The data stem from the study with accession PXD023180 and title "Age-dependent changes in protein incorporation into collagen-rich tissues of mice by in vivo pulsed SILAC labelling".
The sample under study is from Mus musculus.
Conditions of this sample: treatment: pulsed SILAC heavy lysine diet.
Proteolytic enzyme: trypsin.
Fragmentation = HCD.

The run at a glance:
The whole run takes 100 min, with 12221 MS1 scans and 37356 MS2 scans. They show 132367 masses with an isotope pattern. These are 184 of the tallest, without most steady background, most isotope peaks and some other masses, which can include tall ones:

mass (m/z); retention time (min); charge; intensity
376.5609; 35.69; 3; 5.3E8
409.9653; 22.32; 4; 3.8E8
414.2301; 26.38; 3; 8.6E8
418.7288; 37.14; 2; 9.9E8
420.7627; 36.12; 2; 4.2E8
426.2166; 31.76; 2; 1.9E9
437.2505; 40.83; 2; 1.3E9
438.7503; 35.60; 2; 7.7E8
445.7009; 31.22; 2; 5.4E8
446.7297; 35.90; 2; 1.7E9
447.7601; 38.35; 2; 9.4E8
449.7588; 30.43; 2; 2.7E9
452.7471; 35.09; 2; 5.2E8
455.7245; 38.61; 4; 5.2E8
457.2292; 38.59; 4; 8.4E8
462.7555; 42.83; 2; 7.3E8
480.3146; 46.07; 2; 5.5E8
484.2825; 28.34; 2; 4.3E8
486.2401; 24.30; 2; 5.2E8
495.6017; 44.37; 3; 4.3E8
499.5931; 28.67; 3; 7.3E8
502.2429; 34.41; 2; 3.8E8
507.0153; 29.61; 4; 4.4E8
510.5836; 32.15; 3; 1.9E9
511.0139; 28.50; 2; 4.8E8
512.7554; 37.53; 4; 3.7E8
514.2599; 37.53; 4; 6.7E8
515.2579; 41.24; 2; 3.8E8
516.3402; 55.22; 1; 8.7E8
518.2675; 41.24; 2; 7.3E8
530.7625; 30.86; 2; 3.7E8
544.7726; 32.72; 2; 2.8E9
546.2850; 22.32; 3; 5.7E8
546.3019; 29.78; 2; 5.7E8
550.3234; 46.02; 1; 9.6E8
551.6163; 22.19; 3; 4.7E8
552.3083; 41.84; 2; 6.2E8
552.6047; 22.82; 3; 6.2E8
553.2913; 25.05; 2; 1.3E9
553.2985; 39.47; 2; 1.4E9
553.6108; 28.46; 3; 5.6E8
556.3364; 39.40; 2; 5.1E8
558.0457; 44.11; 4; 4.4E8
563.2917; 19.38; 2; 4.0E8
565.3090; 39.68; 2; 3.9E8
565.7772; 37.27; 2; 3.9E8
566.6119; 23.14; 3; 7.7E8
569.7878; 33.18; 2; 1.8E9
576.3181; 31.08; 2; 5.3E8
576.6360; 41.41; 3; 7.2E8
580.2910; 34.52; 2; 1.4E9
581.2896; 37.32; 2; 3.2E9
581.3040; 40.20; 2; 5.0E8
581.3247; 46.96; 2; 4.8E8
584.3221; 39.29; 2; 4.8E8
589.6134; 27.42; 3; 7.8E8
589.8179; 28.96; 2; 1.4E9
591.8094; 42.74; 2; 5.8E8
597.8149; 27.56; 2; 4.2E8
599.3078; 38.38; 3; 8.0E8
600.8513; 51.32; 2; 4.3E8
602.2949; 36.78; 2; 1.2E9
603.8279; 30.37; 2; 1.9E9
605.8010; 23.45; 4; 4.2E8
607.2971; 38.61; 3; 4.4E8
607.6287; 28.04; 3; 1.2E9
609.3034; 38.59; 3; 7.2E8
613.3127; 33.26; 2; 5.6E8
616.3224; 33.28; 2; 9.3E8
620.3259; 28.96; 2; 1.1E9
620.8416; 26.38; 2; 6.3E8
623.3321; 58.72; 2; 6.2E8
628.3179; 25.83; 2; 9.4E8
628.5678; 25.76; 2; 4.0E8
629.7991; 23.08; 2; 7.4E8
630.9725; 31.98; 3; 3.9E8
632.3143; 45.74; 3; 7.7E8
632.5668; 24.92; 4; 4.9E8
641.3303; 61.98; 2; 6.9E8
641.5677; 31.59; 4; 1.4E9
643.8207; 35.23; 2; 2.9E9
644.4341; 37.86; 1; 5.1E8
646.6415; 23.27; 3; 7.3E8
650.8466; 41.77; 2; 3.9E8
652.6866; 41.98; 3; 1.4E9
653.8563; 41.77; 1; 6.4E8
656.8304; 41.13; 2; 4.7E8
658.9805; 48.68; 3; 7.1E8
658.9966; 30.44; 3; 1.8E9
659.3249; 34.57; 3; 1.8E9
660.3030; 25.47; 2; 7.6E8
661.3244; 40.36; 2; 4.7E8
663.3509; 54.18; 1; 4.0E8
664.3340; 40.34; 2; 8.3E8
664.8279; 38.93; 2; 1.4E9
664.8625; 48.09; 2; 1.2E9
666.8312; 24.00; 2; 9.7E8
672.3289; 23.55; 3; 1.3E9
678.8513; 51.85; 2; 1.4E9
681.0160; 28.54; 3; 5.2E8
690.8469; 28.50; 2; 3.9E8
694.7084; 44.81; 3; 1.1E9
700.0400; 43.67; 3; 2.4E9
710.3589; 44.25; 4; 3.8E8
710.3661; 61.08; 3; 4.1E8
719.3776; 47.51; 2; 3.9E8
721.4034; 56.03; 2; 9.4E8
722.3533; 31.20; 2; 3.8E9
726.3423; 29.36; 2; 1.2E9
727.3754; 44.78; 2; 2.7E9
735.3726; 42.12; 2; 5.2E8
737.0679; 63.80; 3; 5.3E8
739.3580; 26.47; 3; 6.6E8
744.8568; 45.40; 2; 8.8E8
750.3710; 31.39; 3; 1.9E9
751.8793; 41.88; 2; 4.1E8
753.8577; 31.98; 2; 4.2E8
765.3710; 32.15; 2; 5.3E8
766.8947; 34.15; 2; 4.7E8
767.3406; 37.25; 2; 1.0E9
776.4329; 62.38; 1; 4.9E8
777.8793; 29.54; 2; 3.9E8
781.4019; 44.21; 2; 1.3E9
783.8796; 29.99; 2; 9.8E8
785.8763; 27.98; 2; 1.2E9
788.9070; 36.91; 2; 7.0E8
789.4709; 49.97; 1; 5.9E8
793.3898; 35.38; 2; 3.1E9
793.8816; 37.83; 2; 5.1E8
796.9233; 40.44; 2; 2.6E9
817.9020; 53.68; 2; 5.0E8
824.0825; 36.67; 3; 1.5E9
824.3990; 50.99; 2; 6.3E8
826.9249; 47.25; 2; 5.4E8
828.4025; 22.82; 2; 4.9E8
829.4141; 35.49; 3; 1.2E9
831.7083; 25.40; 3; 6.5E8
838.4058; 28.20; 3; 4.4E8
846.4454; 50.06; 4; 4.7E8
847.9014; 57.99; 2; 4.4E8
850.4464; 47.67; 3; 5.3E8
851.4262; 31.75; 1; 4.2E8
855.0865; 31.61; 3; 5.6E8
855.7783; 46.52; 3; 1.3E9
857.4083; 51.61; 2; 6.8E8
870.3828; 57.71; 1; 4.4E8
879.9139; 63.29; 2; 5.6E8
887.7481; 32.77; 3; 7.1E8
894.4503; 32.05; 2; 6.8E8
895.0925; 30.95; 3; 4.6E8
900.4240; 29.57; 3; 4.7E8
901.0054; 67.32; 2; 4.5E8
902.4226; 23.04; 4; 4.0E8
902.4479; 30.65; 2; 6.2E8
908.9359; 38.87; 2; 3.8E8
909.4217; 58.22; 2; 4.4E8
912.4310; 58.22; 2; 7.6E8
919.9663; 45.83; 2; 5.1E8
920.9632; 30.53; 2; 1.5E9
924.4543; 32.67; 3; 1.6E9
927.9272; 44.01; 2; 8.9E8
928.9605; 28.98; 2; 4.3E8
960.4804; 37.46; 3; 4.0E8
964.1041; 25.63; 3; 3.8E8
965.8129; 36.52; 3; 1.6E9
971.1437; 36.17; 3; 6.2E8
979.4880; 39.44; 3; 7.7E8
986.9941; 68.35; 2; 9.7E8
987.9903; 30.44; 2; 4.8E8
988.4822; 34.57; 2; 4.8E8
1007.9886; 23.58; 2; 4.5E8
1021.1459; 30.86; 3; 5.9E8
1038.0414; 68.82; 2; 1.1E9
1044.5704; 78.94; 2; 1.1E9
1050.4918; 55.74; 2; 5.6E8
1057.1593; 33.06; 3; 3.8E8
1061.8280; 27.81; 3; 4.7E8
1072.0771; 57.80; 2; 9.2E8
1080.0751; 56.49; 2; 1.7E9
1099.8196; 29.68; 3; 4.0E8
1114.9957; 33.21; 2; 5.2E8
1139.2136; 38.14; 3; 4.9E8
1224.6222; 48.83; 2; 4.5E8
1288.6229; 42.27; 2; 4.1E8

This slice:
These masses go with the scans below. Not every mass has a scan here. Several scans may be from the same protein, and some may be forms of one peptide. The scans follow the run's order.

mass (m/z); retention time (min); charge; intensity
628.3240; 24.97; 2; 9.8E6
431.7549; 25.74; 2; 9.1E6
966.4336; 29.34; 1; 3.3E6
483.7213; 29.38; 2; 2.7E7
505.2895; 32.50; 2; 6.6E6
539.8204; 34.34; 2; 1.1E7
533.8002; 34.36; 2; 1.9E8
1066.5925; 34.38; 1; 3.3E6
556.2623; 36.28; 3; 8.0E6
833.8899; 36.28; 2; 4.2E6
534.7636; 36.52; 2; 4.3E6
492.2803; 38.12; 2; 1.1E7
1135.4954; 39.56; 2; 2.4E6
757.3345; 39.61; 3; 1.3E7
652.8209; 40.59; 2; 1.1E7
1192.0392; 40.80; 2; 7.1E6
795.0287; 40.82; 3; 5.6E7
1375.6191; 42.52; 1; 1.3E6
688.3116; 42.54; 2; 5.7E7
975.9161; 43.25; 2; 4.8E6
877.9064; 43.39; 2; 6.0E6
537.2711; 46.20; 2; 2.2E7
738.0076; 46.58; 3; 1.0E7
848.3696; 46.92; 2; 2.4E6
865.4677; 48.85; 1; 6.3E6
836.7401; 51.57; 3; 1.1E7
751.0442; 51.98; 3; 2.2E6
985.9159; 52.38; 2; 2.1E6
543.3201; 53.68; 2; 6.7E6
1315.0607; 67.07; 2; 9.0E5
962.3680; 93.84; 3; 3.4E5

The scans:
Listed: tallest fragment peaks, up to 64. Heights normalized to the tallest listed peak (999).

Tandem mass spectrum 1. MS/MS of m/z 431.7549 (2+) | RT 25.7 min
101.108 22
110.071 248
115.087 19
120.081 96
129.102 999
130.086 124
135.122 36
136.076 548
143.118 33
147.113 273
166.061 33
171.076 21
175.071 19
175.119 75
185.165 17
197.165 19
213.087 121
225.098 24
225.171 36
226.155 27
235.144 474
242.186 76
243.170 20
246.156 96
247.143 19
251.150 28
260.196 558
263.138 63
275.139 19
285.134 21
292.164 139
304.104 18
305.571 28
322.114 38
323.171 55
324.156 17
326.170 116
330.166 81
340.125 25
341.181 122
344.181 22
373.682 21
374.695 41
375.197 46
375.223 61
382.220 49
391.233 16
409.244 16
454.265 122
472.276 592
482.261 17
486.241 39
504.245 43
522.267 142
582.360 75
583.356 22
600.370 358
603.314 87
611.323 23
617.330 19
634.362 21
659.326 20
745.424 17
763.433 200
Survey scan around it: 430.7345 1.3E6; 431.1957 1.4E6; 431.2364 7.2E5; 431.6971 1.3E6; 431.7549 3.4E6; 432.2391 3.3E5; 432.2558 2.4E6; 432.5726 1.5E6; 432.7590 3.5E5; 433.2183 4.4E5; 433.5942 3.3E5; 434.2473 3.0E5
Proposed peptides:
1. VYKPDLK (very strong, 99%)
Ions assigned:
129.10: y1-H2O+
472.28: y4+
260.20: y2+
136.08: immonium Y
235.14: a2+
600.37: y5+
147.11: y1+
763.43: y6+
292.16: int(YK)
130.09: y1-NH3+
341.18: int(KPD)
454.27: y4-H2O+
213.09: int(PD)
326.17: int(PDL)
603.31: b5+
242.19: y2-H2O+
582.36: y5-H2O+
263.14: b2+
375.22: y3+
382.22: y6++
504.25: int(YKPD)
226.16: int(KP)
101.11: immonium K
243.17: y2-NH3+
745.42: y6-H2O+
391.23: b3+

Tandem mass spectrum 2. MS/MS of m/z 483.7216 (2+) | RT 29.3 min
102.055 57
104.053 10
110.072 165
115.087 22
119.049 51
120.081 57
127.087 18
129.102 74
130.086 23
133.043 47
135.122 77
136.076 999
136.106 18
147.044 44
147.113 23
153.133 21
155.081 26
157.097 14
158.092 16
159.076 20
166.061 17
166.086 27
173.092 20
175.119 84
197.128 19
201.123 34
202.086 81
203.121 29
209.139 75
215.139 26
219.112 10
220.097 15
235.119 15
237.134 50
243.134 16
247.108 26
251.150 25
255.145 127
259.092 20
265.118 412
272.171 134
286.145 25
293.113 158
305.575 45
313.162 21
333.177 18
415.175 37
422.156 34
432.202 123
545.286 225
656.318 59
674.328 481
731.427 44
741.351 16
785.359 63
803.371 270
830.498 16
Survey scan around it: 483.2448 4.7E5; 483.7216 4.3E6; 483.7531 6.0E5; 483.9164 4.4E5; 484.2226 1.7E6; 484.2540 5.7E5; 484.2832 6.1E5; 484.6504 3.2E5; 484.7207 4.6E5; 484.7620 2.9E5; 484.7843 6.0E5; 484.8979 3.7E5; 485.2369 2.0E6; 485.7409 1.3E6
Proposed peptides:
1. YEELC[Carbamidomethyl]PR (very strong, 99%)
Ions assigned:
136.08: immonium Y
674.33: y5+
265.12: a2+
803.37: y6+
545.29: y4+
293.11: b2+
272.17: y2+
255.15: y2-NH3+
432.20: y3+
175.12: y1+
785.36: y6-H2O+
656.32: y5-H2O+
102.06: immonium E
133.04: immonium C(cam)
415.18: y3-NH3+
422.16: b3+
215.14: int(EL-CO)
259.09: int(EE)
158.09: y1-NH3+
243.13: int(EL)

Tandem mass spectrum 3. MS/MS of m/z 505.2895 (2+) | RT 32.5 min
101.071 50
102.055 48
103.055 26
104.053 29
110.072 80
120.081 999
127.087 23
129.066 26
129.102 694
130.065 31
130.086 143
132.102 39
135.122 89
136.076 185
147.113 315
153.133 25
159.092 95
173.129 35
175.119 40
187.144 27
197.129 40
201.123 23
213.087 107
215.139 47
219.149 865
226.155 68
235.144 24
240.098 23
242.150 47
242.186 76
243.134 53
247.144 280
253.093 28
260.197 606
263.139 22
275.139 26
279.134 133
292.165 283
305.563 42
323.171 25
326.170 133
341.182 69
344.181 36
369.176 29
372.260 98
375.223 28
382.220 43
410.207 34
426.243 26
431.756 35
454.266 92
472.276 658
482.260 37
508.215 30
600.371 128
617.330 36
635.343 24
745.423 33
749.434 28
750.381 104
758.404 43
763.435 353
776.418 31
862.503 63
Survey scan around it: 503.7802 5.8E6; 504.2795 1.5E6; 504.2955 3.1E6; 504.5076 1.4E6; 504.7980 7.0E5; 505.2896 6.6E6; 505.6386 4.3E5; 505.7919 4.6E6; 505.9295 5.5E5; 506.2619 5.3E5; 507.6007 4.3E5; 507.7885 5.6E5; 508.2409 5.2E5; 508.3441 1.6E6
Against scan 1, the neutral mass is about 147.07 Da heavier. Shared peaks include scan 1's y1+, y2+, y3+, y4+, y5+, y6+ and y6++. Shifted by that mass: that scan's b2+ to 410.21 (b3+ here), b5+ to 750.38 (b6+ here).
Proposed peptides:
1. FVYKPDLK (very strong, 99%)
Ions assigned:
120.08: immonium F
219.15: a2+
129.10: y1-H2O+
472.28: y4+
260.20: y2+
763.44: y6+
147.11: y1+
292.17: int(YK)
247.14: b2+
136.08: immonium Y
130.09: y1-NH3+
326.17: int(PDL)
600.37: y5+
213.09: int(PD)
750.38: b6+
454.27: y4-H2O+
242.19: y2-H2O+
341.18: int(KPD)
226.16: int(KP)
862.50: y7+
382.22: y6++
431.76: y7++
410.21: b3+
745.42: y6-H2O+
375.22: y3+
235.14: int(VY-CO)
263.14: int(VY)

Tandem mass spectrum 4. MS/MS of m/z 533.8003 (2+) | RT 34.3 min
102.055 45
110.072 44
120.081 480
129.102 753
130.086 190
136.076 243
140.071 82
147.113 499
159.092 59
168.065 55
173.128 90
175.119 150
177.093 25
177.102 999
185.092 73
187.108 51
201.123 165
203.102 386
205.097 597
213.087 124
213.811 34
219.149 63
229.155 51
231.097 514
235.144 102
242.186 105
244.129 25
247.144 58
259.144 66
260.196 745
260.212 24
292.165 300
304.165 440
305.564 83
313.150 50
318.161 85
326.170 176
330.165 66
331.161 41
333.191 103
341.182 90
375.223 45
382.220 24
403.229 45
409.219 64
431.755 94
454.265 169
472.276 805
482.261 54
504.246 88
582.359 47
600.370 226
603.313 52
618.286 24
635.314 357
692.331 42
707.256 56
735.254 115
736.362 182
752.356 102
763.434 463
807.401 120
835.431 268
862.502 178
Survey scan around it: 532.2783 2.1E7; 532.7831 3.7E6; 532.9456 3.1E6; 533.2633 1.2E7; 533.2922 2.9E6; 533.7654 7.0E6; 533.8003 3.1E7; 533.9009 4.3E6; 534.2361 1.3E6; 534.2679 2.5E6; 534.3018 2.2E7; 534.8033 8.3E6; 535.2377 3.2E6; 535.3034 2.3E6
Compared with scan 3, this peptide measures about 57.02 Da heavier. Shared peaks include that scan's y2+, y3+, y4+, y5+, y6+, y6++, y7+ and y7++. Shifted by that mass: scan 3's b2+ to 304.17 (b3+ here), b6+ to 807.40 (b7+ here).
Proposed peptides:
1. GFVYKPDLK (very strong, 99%)
Ions assigned:
177.10: a2+
472.28: y4+
129.10: y1-H2O+
260.20: y2+
205.10: b2+
147.11: y1+
120.08: immonium F
763.43: y6+
304.17: b3+
292.17: int(YK)
136.08: immonium Y
600.37: y5+
130.09: y1-NH3+
862.50: y7+
326.17: int(PDL)
454.27: y4-H2O+
213.09: int(PD)
807.40: b7+
242.19: y2-H2O+
431.76: y7++
341.18: int(KPD)
504.25: int(YKPD)
185.09: int(PD-CO)
219.15: int(FV-CO)
247.14: int(FV)
582.36: y5-H2O+
375.22: y3+
382.22: y6++

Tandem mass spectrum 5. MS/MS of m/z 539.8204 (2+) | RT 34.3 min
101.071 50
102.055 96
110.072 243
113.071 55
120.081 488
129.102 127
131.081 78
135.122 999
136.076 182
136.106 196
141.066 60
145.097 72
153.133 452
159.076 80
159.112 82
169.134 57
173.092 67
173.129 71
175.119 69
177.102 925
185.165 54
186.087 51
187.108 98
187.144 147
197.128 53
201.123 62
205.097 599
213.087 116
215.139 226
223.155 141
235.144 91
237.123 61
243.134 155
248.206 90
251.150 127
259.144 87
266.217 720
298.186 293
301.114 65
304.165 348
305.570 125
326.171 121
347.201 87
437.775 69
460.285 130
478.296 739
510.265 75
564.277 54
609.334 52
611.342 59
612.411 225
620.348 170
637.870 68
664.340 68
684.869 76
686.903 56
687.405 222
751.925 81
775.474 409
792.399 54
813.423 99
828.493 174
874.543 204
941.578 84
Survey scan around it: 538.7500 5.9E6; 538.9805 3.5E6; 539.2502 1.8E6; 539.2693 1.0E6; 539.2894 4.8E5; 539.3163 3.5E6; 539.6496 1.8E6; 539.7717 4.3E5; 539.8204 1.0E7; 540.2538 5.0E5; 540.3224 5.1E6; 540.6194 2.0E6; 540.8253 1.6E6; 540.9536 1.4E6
Against scan 4, the neutral mass is about 12.04 Da heavier. Recurring here: that scan's b2+ and b3+. Moved by the same mass, divided by the ion's charge: that scan's y5+ to 612.41, y6+ to 775.47, y7+ to 874.54, y7++ to 437.78.
Proposed peptides:
1. GFVYK[Label:13C(6)]PDLK[Label:13C(6)] (very strong, 99%)
Ions assigned:
135.12: y1-H2O+
177.10: a2+
478.30: y4+
266.22: y2+
205.10: b2+
120.08: immonium F
153.13: y1+
775.47: y6+
304.17: b3+
298.19: int(YK[Label:13C(6)])
612.41: y5+
874.54: y7+
136.11: y1-NH3+
136.08: immonium Y
460.29: y4-H2O+
326.17: int(PDL)
213.09: int(PD)
813.42: b7+
248.21: y2-H2O+
347.20: int(K[Label:13C(6)]PD)
510.27: int(YK[Label:13C(6)]PD)
437.78: y7++

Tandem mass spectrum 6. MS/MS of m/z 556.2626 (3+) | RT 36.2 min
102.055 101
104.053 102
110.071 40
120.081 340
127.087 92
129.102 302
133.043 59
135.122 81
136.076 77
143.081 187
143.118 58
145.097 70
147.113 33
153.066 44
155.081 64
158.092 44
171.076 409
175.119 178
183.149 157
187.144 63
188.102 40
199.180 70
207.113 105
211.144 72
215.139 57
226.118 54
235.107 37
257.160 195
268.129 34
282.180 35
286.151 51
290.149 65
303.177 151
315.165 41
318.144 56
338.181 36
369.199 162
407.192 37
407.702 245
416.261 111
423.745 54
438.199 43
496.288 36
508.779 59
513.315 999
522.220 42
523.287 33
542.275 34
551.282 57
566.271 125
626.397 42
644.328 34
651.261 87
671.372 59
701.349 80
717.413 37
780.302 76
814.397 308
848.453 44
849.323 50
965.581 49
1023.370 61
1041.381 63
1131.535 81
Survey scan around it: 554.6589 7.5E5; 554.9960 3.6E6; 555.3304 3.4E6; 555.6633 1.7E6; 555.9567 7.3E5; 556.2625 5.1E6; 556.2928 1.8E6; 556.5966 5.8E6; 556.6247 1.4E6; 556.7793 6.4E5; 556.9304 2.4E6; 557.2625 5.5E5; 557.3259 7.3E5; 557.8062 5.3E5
Proposed peptides:
1. KYDDEEC[Carbamidomethyl]TLPIAGR (very strong, 99%)
Ions assigned:
513.32: y5+
257.16: y5++
175.12: y1+
303.18: y3+
416.26: y4+
102.06: immonium E
651.26: b5+
136.08: immonium Y
780.30: b6+
1041.38: b8+
1023.37: b8-H2O+
133.04: immonium C(cam)
286.15: y3-NH3+
158.09: y1-NH3+
626.40: y6+
522.22: b4+
407.19: b3+
496.29: y5-NH3+
282.18: int(PIA)

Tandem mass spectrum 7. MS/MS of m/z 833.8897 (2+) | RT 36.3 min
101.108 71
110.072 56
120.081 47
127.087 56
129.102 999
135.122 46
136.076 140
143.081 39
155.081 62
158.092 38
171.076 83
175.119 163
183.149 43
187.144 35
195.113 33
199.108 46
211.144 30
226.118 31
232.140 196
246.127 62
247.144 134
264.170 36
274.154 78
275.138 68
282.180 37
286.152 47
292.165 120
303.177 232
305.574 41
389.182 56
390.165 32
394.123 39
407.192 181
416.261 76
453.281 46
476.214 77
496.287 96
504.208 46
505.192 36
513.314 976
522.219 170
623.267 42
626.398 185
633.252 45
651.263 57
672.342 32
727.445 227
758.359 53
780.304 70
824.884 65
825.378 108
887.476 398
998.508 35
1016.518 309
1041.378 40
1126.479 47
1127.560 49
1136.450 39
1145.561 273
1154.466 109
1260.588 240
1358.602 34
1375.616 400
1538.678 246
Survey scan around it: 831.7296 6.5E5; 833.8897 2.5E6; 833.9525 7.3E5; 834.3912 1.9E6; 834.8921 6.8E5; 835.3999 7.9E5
Same neutral mass as scan 6, at another charge and at about the same time. Shared peaks include that scan's b5+, b6+, b8+, y1+, y3+, y4+, y5+ and y6+.
Proposed peptides:
1. KYDDEEC[Carbamidomethyl]TLPIAGR (very strong, 99%)
Ions assigned:
513.31: y5+
1375.62: y12+
887.48: y8+
1016.52: y9+
1145.56: y10+
1538.68: y13+
1260.59: y11+
303.18: y3+
727.45: y7+
232.14: y2+
626.40: y6+
407.19: b3+
522.22: b4+
175.12: y1+
136.08: immonium Y
292.17: b2+
1154.47: b9+
825.38: precursor-NH3++
496.29: y5-NH3+
274.15: b2-H2O+
416.26: y4+
101.11: a1+
780.30: b6+
275.14: b2-NH3+
824.88: precursor-H2O++
651.26: b5+
389.18: b3-H2O+
1127.56: y10-H2O+
1126.48: a9+
286.15: y3-NH3+
504.21: b4-H2O+
633.25: b5-H2O+
183.15: int(LP-CO)
623.27: a5+
1041.38: b8+
394.12: int(YDD)
1136.45: b9-H2O+
158.09: y1-NH3+
282.18: int(PIA)
505.19: b4-NH3+
264.17: a2+
998.51: y9-H2O+
390.17: b3-NH3+
211.14: int(LP)

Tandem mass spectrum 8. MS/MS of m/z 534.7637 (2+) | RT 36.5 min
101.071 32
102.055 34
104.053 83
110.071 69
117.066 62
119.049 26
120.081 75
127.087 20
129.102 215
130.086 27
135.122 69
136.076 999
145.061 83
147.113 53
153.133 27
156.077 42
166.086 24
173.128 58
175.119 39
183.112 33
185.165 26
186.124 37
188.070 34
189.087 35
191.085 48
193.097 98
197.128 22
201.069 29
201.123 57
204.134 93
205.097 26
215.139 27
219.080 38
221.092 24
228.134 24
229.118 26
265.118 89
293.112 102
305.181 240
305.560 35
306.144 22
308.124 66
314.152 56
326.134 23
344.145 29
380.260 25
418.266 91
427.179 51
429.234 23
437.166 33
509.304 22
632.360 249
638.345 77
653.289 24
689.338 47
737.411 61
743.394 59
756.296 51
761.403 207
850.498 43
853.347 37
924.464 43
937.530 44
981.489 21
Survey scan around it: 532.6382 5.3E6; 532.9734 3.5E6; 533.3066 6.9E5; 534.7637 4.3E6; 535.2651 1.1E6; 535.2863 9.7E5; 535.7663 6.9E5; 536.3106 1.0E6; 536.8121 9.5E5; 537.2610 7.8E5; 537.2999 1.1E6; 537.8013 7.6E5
Proposed peptides:
1. SGYEVDITGK (very strong, 99%)
Ions assigned:
136.08: immonium Y
632.36: y6+
305.18: y3+
129.10: y1-H2O+
761.40: y7+
293.11: int(YE)
193.10: int(GY-CO)
204.13: y2+
418.27: y4+
265.12: int(YE-CO)
145.06: b2+
308.12: b3+
117.07: a2+
743.39: y7-H2O+
201.12: int(EV-CO)
147.11: y1+
924.46: y8+
186.12: y2-H2O+
102.06: immonium E
437.17: b4+
344.15: int(EVD)
215.14: int(IT)
130.09: y1-NH3+
229.12: int(EV)
221.09: int(GY)
326.13: int(EVD-H2O)
429.23: int(VDIT)
197.13: int(IT-H2O)
981.49: y9+

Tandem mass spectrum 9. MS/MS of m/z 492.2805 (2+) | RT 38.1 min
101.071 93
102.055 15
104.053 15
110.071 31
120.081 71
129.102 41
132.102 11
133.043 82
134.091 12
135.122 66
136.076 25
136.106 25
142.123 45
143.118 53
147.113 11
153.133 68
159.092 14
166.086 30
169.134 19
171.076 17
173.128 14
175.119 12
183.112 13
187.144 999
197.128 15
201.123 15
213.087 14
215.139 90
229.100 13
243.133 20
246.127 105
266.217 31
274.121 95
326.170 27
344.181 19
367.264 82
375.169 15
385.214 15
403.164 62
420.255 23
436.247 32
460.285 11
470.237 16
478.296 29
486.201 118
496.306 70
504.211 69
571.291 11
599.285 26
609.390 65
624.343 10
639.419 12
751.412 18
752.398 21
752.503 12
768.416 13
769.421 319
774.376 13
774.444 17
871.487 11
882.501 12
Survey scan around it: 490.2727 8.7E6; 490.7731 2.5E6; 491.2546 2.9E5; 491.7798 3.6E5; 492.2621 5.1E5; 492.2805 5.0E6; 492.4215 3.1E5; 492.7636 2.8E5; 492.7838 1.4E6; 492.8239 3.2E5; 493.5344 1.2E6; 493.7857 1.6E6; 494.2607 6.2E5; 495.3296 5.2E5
Proposed peptides:
1. TIC[Carbamidomethyl]IETIK[Label:13C(6)] (very strong, 99%)
Ions assigned:
187.14: a2+
769.42: y6+
246.13: int(IC[Carbamidomethyl]-CO)
274.12: int(IC[Carbamidomethyl])
215.14: b2+
367.26: y3+
133.04: immonium C(cam)
496.31: y4+
504.21: int(C[Carbamidomethyl]IET)
153.13: y1+
135.12: y1-H2O+
609.39: y5+
403.16: int(C[Carbamidomethyl]IE)
266.22: y2+
478.30: y4-H2O+
326.17: int(IET-H2O)
599.29: b5-H2O+
136.11: y1-NH3+
752.40: y6-NH3+
243.13: int(IE)
344.18: int(IET)
751.41: y6-H2O+
197.13: b2-H2O+
385.21: y6++
102.06: immonium E
375.17: b3+
882.50: y7+

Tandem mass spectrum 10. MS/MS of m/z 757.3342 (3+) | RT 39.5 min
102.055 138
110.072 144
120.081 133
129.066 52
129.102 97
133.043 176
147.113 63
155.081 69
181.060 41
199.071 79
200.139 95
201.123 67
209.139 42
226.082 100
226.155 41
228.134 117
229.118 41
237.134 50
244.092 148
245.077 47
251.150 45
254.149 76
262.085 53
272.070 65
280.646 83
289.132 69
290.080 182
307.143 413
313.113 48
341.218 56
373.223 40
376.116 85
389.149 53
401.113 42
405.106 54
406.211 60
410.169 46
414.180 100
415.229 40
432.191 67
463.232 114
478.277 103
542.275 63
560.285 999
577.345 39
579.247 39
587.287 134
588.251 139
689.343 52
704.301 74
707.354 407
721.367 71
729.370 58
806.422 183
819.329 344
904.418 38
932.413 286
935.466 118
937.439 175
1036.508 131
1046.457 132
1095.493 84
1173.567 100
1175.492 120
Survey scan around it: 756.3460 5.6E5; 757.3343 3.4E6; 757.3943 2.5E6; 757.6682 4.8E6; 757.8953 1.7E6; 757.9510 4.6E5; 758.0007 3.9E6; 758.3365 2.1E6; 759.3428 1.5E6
Proposed peptides:
1. KGTQC[Carbamidomethyl]EDINEC[Carbamidomethyl]EVFPGVC[Carbamidomethyl]K (very strong, 99%)
Ions assigned:
560.29: y5+
307.14: y2+
707.35: y6+
819.33: b7+
932.41: b8+
806.42: y7+
290.08: int(C[Carbamidomethyl]E)
133.04: immonium C(cam)
244.09: int(NE)
588.25: b10++
102.06: immonium E
120.08: immonium F
1046.46: b9+
1175.49: b10+
935.47: y8+
228.13: int(IN)
463.23: y4+
226.08: int(NE-H2O)
414.18: int(PGVC[Carbamidomethyl])
129.10: y1-H2O+
200.14: int(IN-CO)
1095.49: y9+
280.65: y5++
254.15: int(PGV)
704.30: b6+
289.13: y2-H2O+
155.08: int(PG)
201.12: int(DI-CO)
272.07: int(C[Carbamidomethyl]E-H2O)
147.11: y1+
406.21: y3+
405.11: int(C[Carbamidomethyl]ED)
389.15: int(C[Carbamidomethyl]EV)
262.09: int(C[Carbamidomethyl]E-CO)
245.08: int(ED)
410.17: b7++
229.12: int(DI)
415.23: b4+
579.25: b10-H2O++
904.42: a8+

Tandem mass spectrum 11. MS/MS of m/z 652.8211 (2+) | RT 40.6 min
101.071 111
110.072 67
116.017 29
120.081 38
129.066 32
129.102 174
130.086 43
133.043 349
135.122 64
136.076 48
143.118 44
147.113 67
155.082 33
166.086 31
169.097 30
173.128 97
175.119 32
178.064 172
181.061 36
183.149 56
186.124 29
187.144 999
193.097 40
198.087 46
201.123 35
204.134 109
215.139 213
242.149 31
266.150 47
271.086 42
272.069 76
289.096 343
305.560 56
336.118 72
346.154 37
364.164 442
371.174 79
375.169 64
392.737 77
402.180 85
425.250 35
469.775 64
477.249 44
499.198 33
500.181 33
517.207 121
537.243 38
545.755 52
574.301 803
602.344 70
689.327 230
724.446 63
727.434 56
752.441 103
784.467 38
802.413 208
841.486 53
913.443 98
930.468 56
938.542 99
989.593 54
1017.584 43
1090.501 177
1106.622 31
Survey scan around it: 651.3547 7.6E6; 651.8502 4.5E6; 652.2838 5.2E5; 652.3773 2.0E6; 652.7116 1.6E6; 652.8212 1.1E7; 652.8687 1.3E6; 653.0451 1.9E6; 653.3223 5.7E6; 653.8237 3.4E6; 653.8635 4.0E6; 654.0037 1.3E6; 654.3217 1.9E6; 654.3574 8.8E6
Proposed peptides:
1. TIC[Carbamidomethyl]QLDPIC[Carbamidomethyl]GK (very strong, 99%)
Ions assigned:
187.14: a2+
574.30: y5+
364.16: y3+
133.04: immonium C(cam)
289.10: int(C[Carbamidomethyl]Q)
689.33: y6+
215.14: b2+
802.41: y7+
1090.50: y9+
129.10: y1-H2O+
517.21: int(C[Carbamidomethyl]QLD)
101.07: immonium Q
204.13: y2+
913.44: y8-NH3+
402.18: int(IC[Carbamidomethyl]Q)
371.17: int(PIC[Carbamidomethyl])
147.11: y1+
375.17: b3+
930.47: y8+
545.76: y9++
477.25: y4+
130.09: y1-NH3+
537.24: y9-NH3++
346.15: y3-H2O+
242.15: int(QL)
186.12: y2-H2O+

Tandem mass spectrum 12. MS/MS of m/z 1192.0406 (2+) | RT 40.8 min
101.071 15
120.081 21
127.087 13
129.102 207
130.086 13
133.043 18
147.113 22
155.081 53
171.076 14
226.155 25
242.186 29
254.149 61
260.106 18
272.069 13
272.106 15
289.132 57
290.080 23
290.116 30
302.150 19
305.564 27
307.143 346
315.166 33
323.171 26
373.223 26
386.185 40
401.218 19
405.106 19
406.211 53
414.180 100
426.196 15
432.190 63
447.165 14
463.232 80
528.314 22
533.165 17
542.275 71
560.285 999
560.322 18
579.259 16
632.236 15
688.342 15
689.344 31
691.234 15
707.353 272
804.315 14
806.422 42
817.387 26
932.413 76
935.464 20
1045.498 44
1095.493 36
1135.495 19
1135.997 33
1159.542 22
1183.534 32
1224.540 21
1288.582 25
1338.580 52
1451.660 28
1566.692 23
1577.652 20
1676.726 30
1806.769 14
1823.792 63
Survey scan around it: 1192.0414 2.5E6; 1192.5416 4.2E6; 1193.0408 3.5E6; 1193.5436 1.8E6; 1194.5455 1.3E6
Against scan 10, the neutral mass is about 113.09 Da heavier. Recurring here: scan 10's y2+, y3+, y4+, y5+, y6+, y7+, y8+ and y9+. Moved by the same mass: scan 10's b4+ to 528.31 (b5+ here), b6+ to 817.39 (b7+ here), b7+ to 932.41 (b8+ here), b8+ to 1045.50 (b9+ here), b9+ to 1159.54 (b10+ here).
Proposed peptides:
1. IKGTQC[Carbamidomethyl]EDINEC[Carbamidomethyl]EVFPGVC[Carbamidomethyl]K (very strong, 99%)
Ions assigned:
560.29: y5+
307.14: y2+
707.35: y6+
129.10: y1-H2O+
414.18: int(PGVC[Carbamidomethyl])
463.23: y4+
932.41: b8+
1823.79: b15+
254.15: int(PGV)
289.13: y2-H2O+
155.08: int(PG)
406.21: y3+
1338.58: y11+
1045.50: b9+
806.42: y7+
1095.49: y9+
1136.00: y19++ isotope
1183.53: precursor-NH3++
1676.73: b14+
290.12: y2-NH3+
242.19: b2+
1451.66: y12+
817.39: b7+
1288.58: b11+
290.08: int(C[Carbamidomethyl]E)
1566.69: y13+
528.31: b5+
147.11: y1+
1159.54: b10+
1224.54: y10+
120.08: immonium F
1577.65: b13+
935.46: y8+
302.15: int(FPG)
405.11: int(C[Carbamidomethyl]ED)
1135.50: y19++
401.22: int(VFPG)
260.11: int(VC[Carbamidomethyl])
133.04: immonium C(cam)
533.17: int(QC[Carbamidomethyl]ED)
688.34: b6+
101.07: immonium Q
1806.77: b15-NH3+
447.17: int(GTQC[Carbamidomethyl])
130.09: y1-NH3+
127.09: int(PG-CO)
272.07: int(C[Carbamidomethyl]E-H2O)

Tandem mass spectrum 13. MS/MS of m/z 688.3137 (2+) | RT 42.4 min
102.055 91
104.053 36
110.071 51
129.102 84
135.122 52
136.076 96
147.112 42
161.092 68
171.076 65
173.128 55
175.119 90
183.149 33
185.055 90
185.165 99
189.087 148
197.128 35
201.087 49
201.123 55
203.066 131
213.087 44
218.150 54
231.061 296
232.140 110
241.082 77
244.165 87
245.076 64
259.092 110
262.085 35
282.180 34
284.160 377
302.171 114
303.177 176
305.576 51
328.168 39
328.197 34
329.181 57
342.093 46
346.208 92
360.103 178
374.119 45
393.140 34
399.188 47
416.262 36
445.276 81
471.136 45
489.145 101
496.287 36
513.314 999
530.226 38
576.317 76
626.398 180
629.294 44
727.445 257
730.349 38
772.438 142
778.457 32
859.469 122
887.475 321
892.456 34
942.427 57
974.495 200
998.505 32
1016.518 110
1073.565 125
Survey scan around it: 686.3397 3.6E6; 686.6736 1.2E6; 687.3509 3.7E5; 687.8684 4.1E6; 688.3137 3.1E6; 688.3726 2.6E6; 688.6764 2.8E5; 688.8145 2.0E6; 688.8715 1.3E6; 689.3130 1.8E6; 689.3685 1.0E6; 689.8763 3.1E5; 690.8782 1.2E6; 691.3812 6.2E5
Against scan 7, the neutral mass is about 291.15 Da lighter. Shared peaks include that scan's y2+, y3+, y4+, y5+, y6+, y7+, y8+ and y9+. Shifted by that mass: that scan's b4+ to 231.06 (b2+ here), b5+ to 360.10 (b3+ here), b6+ to 489.15 (b4+ here).
Proposed peptides:
1. DDEEC[Carbamidomethyl]TLPIAGR (very strong, 99%)
Ions assigned:
513.31: y5+
887.48: y8+
231.06: b2+
727.45: y7+
626.40: y6+
360.10: b3+
303.18: y3+
203.07: a2+
1016.52: y9+
232.14: y2+
259.09: int(EE)
489.15: b4+
102.06: immonium E
175.12: y1+
241.08: int(EE-H2O)
245.08: int(DE)
342.09: b3-H2O+
471.14: b4-H2O+
374.12: int(DEE)
416.26: y4+
496.29: y5-NH3+
262.09: int(C[Carbamidomethyl]T)
282.18: int(PIA)
998.51: y9-H2O+

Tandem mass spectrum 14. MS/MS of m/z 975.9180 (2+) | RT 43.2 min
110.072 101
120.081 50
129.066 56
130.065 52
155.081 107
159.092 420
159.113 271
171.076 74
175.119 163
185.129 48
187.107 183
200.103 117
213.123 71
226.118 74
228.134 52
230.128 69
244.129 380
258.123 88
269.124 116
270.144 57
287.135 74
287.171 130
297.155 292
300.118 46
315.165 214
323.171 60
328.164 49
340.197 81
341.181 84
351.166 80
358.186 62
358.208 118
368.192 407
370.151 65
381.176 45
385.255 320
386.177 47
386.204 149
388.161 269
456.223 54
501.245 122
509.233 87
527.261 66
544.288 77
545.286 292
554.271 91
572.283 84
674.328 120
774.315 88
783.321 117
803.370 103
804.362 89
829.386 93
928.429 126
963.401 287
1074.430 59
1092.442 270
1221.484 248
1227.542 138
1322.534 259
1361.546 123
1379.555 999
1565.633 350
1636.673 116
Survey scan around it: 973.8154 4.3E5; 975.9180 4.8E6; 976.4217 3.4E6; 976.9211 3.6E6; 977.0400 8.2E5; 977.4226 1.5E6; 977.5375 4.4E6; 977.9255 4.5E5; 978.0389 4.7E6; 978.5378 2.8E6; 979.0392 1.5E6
Proposed peptides:
1. SVGAAWGTEEC[Carbamidomethyl]EEC[Carbamidomethyl]PLR (very strong, 99%)
Ions assigned:
1379.56: y11+
159.09: immonium W
368.19: b5-H2O+
244.13: b3+
1565.63: y12+
385.26: y3+
545.29: y4+
297.16: b4-H2O+
963.40: y7+
159.11: a2+
1092.44: y8+
1322.53: y10+
1221.48: y9+
315.17: b4+
187.11: b2+
175.12: y1+
386.20: b5+
287.17: a4+
1361.55: y11-H2O+
674.33: y5+
358.21: a5+
200.10: int(GAA)
783.32: y12++
1636.67: y13+
803.37: y6+
554.27: b6-H2O+
258.12: int(AW)
774.32: y12-H2O++
572.28: b6+
544.29: a6+
226.12: b3-H2O+
230.13: int(AW-CO)
1074.43: y8-H2O+
129.07: int(GA)
228.13: int(VGA)

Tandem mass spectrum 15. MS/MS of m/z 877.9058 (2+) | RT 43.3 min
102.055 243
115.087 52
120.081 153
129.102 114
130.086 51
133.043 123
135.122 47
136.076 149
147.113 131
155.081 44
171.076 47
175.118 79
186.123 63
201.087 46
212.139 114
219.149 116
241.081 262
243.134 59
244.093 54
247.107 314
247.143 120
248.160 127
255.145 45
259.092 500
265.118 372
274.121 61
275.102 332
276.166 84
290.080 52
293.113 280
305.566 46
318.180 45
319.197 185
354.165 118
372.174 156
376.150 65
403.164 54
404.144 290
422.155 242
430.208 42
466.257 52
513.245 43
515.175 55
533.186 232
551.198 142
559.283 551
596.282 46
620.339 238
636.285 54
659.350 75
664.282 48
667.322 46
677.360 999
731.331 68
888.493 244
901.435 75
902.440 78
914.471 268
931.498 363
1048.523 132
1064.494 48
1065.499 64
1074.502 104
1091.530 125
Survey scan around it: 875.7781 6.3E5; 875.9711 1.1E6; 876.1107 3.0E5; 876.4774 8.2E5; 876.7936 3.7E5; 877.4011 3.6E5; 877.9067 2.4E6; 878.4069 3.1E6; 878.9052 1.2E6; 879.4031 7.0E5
Proposed peptides:
1. EYEELC[Carbamidomethyl]PR[Deamidated]GPGFATK (strong, 90%)
Ions assigned:
677.36: y7+
259.09: int(EE)
265.12: a2+
931.50: y9+
275.10: b2-H2O+
404.14: b3-H2O+
293.11: b2+
914.47: y9-NH3+
241.08: int(EE-H2O)
102.06: a1+
422.16: b3+
620.34: y6+
533.19: b4-H2O+
319.20: y3+
372.17: int(EEL)
120.08: immonium F
136.08: immonium Y
551.20: b4+
147.11: y1+
248.16: y2+
1091.53: y10+
133.04: immonium C(cam)
354.17: int(EEL-H2O)
129.10: y1-H2O+
1074.50: y10-NH3+
659.35: y7-H2O+
274.12: int(LC[Carbamidomethyl])
243.13: int(EL)
636.29: a5+
403.16: int(ELC[Carbamidomethyl])
130.09: y1-NH3+
664.28: b5+
255.15: int(PR[Deamidated])
155.08: int(GP)

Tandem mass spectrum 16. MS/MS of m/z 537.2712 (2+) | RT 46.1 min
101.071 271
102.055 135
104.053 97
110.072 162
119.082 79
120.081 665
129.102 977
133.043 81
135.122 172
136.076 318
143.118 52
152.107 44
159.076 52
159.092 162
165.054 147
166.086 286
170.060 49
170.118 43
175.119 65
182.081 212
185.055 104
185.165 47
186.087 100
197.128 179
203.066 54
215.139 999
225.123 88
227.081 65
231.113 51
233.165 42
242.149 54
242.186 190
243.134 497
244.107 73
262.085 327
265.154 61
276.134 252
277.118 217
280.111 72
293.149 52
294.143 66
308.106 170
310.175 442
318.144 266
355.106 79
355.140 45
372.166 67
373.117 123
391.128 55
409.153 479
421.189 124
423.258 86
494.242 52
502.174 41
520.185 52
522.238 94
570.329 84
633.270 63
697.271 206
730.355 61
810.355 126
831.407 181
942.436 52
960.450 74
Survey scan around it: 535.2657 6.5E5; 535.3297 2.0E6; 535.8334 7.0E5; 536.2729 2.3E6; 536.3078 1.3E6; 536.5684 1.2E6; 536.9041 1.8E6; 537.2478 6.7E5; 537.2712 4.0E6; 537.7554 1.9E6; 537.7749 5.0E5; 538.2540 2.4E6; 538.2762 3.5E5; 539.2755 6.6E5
Proposed peptides:
1. LETC[Carbamidomethyl]FLKY (very strong, 99%)
Ions assigned:
215.14: a2+
120.08: immonium F
243.13: b2+
409.15: int(TC[Carbamidomethyl]F)
310.18: y2+
136.08: immonium Y
182.08: y1+
831.41: y6+
102.06: immonium E
421.19: int(C[Carbamidomethyl]FL)
373.12: int(ETC[Carbamidomethyl]-H2O)
522.24: int(TC[Carbamidomethyl]FL)
225.12: b2-H2O+
423.26: y3+
570.33: y4+
133.04: immonium C(cam)
960.45: y7+
633.27: b5-H2O+
730.36: y5+
391.13: int(ETC[Carbamidomethyl])
942.44: y7-H2O+
293.15: y2-NH3+

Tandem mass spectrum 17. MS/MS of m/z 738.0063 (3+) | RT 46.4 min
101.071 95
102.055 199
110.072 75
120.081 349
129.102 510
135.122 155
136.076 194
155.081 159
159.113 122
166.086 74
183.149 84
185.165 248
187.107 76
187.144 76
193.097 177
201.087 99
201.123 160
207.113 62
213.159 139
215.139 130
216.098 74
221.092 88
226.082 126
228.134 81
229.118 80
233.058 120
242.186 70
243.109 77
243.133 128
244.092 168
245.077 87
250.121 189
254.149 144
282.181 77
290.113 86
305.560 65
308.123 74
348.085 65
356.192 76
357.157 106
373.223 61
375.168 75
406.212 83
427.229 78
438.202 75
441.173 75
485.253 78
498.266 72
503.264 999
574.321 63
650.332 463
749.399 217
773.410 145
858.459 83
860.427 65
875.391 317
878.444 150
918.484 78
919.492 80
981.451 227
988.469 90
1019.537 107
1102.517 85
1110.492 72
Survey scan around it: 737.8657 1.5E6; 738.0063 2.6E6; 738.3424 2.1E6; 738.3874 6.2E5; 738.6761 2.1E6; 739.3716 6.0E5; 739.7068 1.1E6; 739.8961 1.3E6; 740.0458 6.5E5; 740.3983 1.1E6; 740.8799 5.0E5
Proposed peptides:
1. IKGTQCEDINECEVFPGVCK (very strong, 99%)
Ions assigned:
503.26: y5+
129.10: y1-H2O+
650.33: y6+
120.08: immonium F
875.39: b8+
981.45: y9+
749.40: y7+
102.06: immonium E
250.12: y2+
878.44: y8+
254.15: int(PGV)
357.16: int(PGVC)
101.07: immonium Q
988.47: b9+
1102.52: b10+
406.21: y4+
282.18: b3-NH3+
438.20: b8++
1110.49: y10+
242.19: b2+
348.09: int(CED)
860.43: y8-H2O+

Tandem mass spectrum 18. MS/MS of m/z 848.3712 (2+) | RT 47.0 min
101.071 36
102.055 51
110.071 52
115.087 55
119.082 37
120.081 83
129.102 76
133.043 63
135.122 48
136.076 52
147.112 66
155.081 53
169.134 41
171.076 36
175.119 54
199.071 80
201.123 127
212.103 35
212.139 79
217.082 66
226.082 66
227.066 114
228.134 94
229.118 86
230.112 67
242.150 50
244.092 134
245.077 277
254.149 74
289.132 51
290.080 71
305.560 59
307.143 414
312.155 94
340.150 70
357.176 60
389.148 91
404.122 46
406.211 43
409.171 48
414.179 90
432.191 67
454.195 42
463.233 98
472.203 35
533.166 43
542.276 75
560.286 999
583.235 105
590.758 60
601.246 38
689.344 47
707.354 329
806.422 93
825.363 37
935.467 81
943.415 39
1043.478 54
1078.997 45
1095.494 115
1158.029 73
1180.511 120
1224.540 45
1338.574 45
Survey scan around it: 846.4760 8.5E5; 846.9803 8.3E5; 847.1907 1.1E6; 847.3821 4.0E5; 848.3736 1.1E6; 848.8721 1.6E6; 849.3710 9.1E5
Compared with scan 10, this peptide measures about 574.25 Da lighter. Recurring here: scan 10's y2+, y3+, y4+, y5+, y6+, y7+, y8+ and y9+. Shifted by that mass: scan 10's b7+ to 245.08 (b2+ here), b9+ to 472.20 (b4+ here), b10+ to 601.25 (b5+ here).
Proposed peptides:
1. EDINEC[Carbamidomethyl]EVFPGVC[Carbamidomethyl]K (very strong, 99%)
Ions assigned:
560.29: y5+
307.14: y2+
707.35: y6+
245.08: b2+
244.09: int(NE)
201.12: int(DI-CO)
1095.49: y9+
227.07: b2-H2O+
583.24: b5-H2O+
463.23: y4+
228.13: int(IN)
806.42: y7+
389.15: int(C[Carbamidomethyl]EV)
414.18: int(PGVC[Carbamidomethyl])
229.12: int(DI)
120.08: immonium F
935.47: y8+
129.10: y1-H2O+
254.15: int(PGV)
290.08: int(EC[Carbamidomethyl])
340.15: b3-H2O+
217.08: a2+
147.11: y1+
226.08: int(NE-H2O)
133.04: immonium C(cam)
357.18: int(INE)
155.08: int(PG)
102.06: a1+
289.13: y2-H2O+
404.12: int(NEC[Carbamidomethyl])
1224.54: y10+
1338.57: y11+
533.17: int(NEC[Carbamidomethyl]E)
406.21: y3+
454.20: b4-H2O+
601.25: b5+
472.20: b4+

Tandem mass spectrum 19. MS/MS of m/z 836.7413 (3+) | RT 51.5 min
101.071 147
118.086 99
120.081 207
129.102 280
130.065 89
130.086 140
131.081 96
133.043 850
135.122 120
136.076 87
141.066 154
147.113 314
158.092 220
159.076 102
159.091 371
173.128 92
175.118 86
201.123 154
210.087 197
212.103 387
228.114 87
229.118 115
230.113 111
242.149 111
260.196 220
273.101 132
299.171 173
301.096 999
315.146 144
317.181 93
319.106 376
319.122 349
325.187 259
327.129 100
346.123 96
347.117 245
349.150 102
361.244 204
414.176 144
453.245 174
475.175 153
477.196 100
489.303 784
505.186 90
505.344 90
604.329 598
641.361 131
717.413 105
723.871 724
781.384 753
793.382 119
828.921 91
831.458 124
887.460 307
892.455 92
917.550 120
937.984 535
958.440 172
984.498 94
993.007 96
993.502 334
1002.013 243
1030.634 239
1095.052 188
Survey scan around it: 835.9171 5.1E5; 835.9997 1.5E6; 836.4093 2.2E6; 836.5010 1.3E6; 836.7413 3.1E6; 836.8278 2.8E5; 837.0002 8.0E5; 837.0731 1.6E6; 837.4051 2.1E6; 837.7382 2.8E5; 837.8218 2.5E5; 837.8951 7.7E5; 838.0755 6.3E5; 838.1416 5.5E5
Proposed peptides:
1. GTC[Carbamidomethyl]WQTVIDGRC[Carbamidomethyl]EININ[Deamidated]GATLK with an M+1 precursor (strong, 90%)
Ions assigned:
301.10: b3-H2O+
133.04: immonium C(cam)
489.30: y5+
781.38: y14++
723.87: y13++
604.33: y6+
937.98: y17++
212.10: int(QT-H2O)
319.11: b3+
159.09: immonium W
319.12: int(C[Carbamidomethyl]W-CO)
993.50: y18-NH3++
147.11: y1+
887.46: y16++
129.10: y1-H2O+
347.12: int(C[Carbamidomethyl]W)
1002.01: y18++
260.20: y2+
361.24: y3+
1095.05: y19++
141.07: b2-H2O+
201.12: int(TV)
475.18: int(C[Carbamidomethyl]WQ)
101.07: immonium Q
315.15: int(WQ)
130.09: y1-NH3+
831.46: y8+
229.12: int(ID)
230.11: int(QT)
717.41: y7+
159.08: b2+
993.01: y18-H2O++
131.08: a2+
173.13: int(TV-CO)
828.92: y15-H2O++
505.19: b4+

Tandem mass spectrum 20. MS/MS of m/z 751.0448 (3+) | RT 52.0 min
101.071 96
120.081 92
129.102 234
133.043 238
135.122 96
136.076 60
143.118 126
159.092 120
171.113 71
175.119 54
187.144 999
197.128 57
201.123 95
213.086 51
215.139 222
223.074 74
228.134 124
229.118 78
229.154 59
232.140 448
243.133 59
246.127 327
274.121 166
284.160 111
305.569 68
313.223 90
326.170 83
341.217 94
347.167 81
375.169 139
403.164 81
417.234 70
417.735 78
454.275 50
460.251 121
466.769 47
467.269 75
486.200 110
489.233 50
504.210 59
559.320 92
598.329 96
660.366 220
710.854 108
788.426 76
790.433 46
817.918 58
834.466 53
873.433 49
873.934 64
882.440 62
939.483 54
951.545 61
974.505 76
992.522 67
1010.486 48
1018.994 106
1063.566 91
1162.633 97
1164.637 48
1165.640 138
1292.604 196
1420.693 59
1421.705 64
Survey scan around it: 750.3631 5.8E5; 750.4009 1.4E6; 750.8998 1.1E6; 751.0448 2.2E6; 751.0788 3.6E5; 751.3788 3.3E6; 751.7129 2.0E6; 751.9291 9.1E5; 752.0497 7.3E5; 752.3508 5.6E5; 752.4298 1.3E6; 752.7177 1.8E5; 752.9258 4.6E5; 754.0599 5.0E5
Against scan 9, this peptide measures about 1267.57 Da heavier. The peaks in common include that scan's b2+ and b3+. Moved by the same mass, divided by the ion's charge: scan 9's y1+ to 1420.69 (y12+ here), y6++ to 1018.99 (y17++ here).
Proposed peptides:
1. TIC[Carbamidomethyl]IETIKGTC[Carbamidomethyl]WQTVIDGR (very strong, 99%)
Ions assigned:
187.14: a2+
232.14: y2+
246.13: int(IC[Carbamidomethyl]-CO)
133.04: immonium C(cam)
215.14: b2+
660.37: y6+
1292.60: y11+
274.12: int(IC[Carbamidomethyl])
375.17: b3+
460.25: y4+
159.09: immonium W
710.85: y12++
1018.99: y17++
101.07: immonium Q
201.12: int(TV)
559.32: y5+
347.17: y3+
403.16: int(C[Carbamidomethyl]IE)
229.12: int(ID)
788.43: y7+
974.51: y8+
1421.71: y12+ isotope
873.93: y15-NH3++
882.44: y15++
1420.69: y12+
243.13: int(IE)
504.21: int(C[Carbamidomethyl]IET)
817.92: y14++
197.13: b2-H2O+
175.12: y1+
873.43: y15-H2O++

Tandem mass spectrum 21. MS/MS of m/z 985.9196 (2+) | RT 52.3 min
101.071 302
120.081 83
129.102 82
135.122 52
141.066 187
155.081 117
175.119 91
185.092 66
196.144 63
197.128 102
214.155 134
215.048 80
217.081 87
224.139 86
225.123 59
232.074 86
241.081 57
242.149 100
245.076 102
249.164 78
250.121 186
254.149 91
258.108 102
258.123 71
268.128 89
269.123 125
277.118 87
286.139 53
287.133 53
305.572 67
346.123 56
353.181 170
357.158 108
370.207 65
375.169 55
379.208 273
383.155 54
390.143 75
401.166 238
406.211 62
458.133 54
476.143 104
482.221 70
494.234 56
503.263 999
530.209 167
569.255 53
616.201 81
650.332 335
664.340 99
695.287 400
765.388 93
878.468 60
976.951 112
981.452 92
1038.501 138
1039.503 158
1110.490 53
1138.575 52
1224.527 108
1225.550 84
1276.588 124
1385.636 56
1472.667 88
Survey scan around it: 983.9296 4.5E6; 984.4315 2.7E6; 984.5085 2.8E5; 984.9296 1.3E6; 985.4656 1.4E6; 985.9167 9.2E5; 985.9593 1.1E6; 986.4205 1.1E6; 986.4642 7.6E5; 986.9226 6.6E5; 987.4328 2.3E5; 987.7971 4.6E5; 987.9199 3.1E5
Against scan 17, the neutral mass is about 241.17 Da lighter. Shared peaks include that scan's y2+, y4+, y5+, y6+, y9+ and y10+.
Proposed peptides:
1. GTQCEDINECEVFPGVCK (very strong, 99%)
Ions assigned:
503.26: y5+
650.33: y6+
101.07: immonium Q
141.07: b2-H2O+
250.12: y2+
269.12: b3-H2O+
357.16: int(PGVC)
1224.53: y11+
476.14: int(QCED)
981.45: y9+
254.15: int(PGV)
120.08: immonium F
129.10: y1-H2O+
616.20: b6-H2O+
390.14: b4+
482.22: y9-H2O++
406.21: y4+
287.13: b3+
1110.49: y10+

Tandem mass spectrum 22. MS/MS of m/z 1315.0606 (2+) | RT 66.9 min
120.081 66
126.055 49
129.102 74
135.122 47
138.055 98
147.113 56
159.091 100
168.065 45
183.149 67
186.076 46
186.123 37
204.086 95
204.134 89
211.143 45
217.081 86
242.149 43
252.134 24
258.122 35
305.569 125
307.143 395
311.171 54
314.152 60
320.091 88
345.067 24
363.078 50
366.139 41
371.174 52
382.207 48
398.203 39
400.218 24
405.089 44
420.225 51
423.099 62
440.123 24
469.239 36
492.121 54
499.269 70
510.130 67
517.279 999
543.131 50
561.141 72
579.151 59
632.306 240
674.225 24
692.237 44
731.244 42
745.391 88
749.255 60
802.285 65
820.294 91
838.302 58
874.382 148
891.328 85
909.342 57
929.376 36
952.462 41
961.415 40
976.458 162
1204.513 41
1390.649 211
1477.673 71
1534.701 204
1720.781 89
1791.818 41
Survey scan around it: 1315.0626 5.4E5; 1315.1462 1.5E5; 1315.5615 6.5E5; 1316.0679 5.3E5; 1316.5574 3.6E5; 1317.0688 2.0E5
Proposed peptides:
1. SECCSSLGAAWGSPCTICQLDPICGK (very strong, 99%)
Ions assigned:
517.28: y5+
307.14: y3+
632.31: y6+
1390.65: y13+
1534.70: y15+
976.46: y9+
159.09: immonium W
820.29: b9-H2O+
1720.78: y16+
204.13: y2+
745.39: y7+
320.09: b3+
217.08: b2+
891.33: b10-H2O+
129.10: y1-H2O+
1477.67: y14+
183.15: int(PI-CO)
510.13: b5+
423.10: b4+
749.26: b8-H2O+
314.15: int(PIC)
579.15: b6-H2O+
838.30: b9+
909.34: b10+
147.11: y1+
492.12: b5-H2O+
371.17: int(PICG)
420.23: y4+
211.14: int(PI)
405.09: b4-H2O+
692.24: b7-H2O+
242.15: int(QL)
1791.82: y17+
186.12: y2-H2O+
258.12: int(AW)

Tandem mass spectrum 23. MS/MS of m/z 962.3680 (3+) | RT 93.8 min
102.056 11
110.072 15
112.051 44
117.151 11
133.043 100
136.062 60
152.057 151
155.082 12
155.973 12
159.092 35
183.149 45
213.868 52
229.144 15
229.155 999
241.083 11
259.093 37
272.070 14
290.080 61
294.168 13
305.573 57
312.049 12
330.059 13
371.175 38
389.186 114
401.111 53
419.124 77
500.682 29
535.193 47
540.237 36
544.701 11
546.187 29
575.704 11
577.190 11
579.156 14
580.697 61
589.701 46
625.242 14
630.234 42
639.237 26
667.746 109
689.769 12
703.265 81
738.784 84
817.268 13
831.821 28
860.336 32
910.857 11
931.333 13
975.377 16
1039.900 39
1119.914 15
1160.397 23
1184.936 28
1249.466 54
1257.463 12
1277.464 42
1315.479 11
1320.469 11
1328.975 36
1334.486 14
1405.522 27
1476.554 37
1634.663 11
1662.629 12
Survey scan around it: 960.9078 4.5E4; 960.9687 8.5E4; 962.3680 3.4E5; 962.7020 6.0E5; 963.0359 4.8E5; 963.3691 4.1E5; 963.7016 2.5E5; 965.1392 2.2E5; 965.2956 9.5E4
Proposed peptides:
1. HRMDAC[Carbamidomethyl]C[Carbamidomethyl]C[Carbamidomethyl]SVGAAWGTEEC[Carbamidomethyl]EEC[Carbamidomethyl]PL (very strong, 99%)
Ions assigned:
229.16: y2+
389.19: y3+
667.75: b11++
133.04: immonium C(cam)
738.78: b13++
703.27: b12++
419.12: int(EEC[Carbamidomethyl])
290.08: int(EC[Carbamidomethyl])
580.70: b9-H2O++
1249.47: a10+
401.11: int(EEC[Carbamidomethyl]-H2O)
589.70: b9++
1277.46: b10+
630.23: b10-H2O++
1039.90: b18++
371.18: y3-H2O+
259.09: int(EE)
1476.55: b13+
1328.98: b22++
540.24: b4+
159.09: immonium W
860.34: b15++
546.19: b8++
831.82: b14++
1405.52: b12+
639.24: b10++
975.38: b17++
110.07: immonium H
1119.91: b19++
272.07: int(EC[Carbamidomethyl]-H2O)
1334.49: b11+
579.16: int(C[Carbamidomethyl]EEC[Carbamidomethyl])
294.17: b2+
931.33: b7+
1662.63: b14+
910.86: b16++
241.08: int(EE-H2O)
102.06: immonium E
1320.47: b22-NH3++

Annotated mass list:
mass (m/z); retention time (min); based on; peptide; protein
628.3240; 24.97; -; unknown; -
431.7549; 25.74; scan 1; VYKPDLK; Fbn1
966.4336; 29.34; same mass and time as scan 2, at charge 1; YEELC[Carbamidomethyl]PR; Fbn1 (or a close relative)
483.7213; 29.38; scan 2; YEELC[Carbamidomethyl]PR; Fbn1 (or a close relative)
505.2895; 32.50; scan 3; FVYKPDLK; Fbn1
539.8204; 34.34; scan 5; GFVYK[Label:13C(6)]PDLK[Label:13C(6)]; Fbn1
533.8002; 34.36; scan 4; GFVYKPDLK; Fbn1
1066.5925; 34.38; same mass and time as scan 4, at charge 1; GFVYKPDLK; Fbn1
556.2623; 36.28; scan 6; KYDDEEC[Carbamidomethyl]TLPIAGR; Fbn1
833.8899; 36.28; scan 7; KYDDEEC[Carbamidomethyl]TLPIAGR; Fbn1
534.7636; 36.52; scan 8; SGYEVDITGK; Fbn1
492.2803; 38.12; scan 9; TIC[Carbamidomethyl]IETIK[Label:13C(6)]; Fbn1
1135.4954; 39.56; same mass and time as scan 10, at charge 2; KGTQC[Carbamidomethyl]EDINEC[Carbamidomethyl]EVFPGVC[Carbamidomethyl]K; Fbn1
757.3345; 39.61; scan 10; KGTQC[Carbamidomethyl]EDINEC[Carbamidomethyl]EVFPGVC[Carbamidomethyl]K; Fbn1
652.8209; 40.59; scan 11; TIC[Carbamidomethyl]QLDPIC[Carbamidomethyl]GK; Fbn1
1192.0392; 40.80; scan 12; IKGTQC[Carbamidomethyl]EDINEC[Carbamidomethyl]EVFPGVC[Carbamidomethyl]K; Fbn1
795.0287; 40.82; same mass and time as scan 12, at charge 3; IKGTQC[Carbamidomethyl]EDINEC[Carbamidomethyl]EVFPGVC[Carbamidomethyl]K; Fbn1
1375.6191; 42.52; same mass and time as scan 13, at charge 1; DDEEC[Carbamidomethyl]TLPIAGR; Fbn1
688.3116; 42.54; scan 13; DDEEC[Carbamidomethyl]TLPIAGR; Fbn1
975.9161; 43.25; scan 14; SVGAAWGTEEC[Carbamidomethyl]EEC[Carbamidomethyl]PLR; Fbn1
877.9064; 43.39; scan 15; EYEELC[Carbamidomethyl]PR[Deamidated]GPGFATK; Fbn1
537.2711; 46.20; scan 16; LETC[Carbamidomethyl]FLKY; Fbn1
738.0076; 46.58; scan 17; IKGTQCEDINECEVFPGVCK; Fbn1
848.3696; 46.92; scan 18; EDINEC[Carbamidomethyl]EVFPGVC[Carbamidomethyl]K; Fbn1
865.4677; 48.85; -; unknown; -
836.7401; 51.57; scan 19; GTC[Carbamidomethyl]WQTVIDGRC[Carbamidomethyl]EININ[Deamidated]GATLK with an M+1 precursor; Fbn1
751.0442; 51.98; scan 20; TIC[Carbamidomethyl]IETIKGTC[Carbamidomethyl]WQTVIDGR; Fbn1
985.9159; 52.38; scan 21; GTQCEDINECEVFPGVCK; Fbn1
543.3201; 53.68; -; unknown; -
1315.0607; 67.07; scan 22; SECCSSLGAAWGSPCTICQLDPICGK; Fbn1
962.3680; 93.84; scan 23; HRMDAC[Carbamidomethyl]C[Carbamidomethyl]C[Carbamidomethyl]SVGAAWGTEEC[Carbamidomethyl]EEC[Carbamidomethyl]PL; Fbn1

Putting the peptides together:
- Scans 1, 2, 3, 4, 5, 6, 7, 8, 9, 10, 11, 12, 13, 14, 15, 16, 17, 18, 19, 20, 21, 22 and 23: 20 peptides of Fibrillin-1 (Fbn1, Q61554). These scans cover residues 754-763, 797-805, 845-900, 905-924, 957-1001 and 1005-1019 of its 2873 residues. 1 of the peptides could also come from a close relative.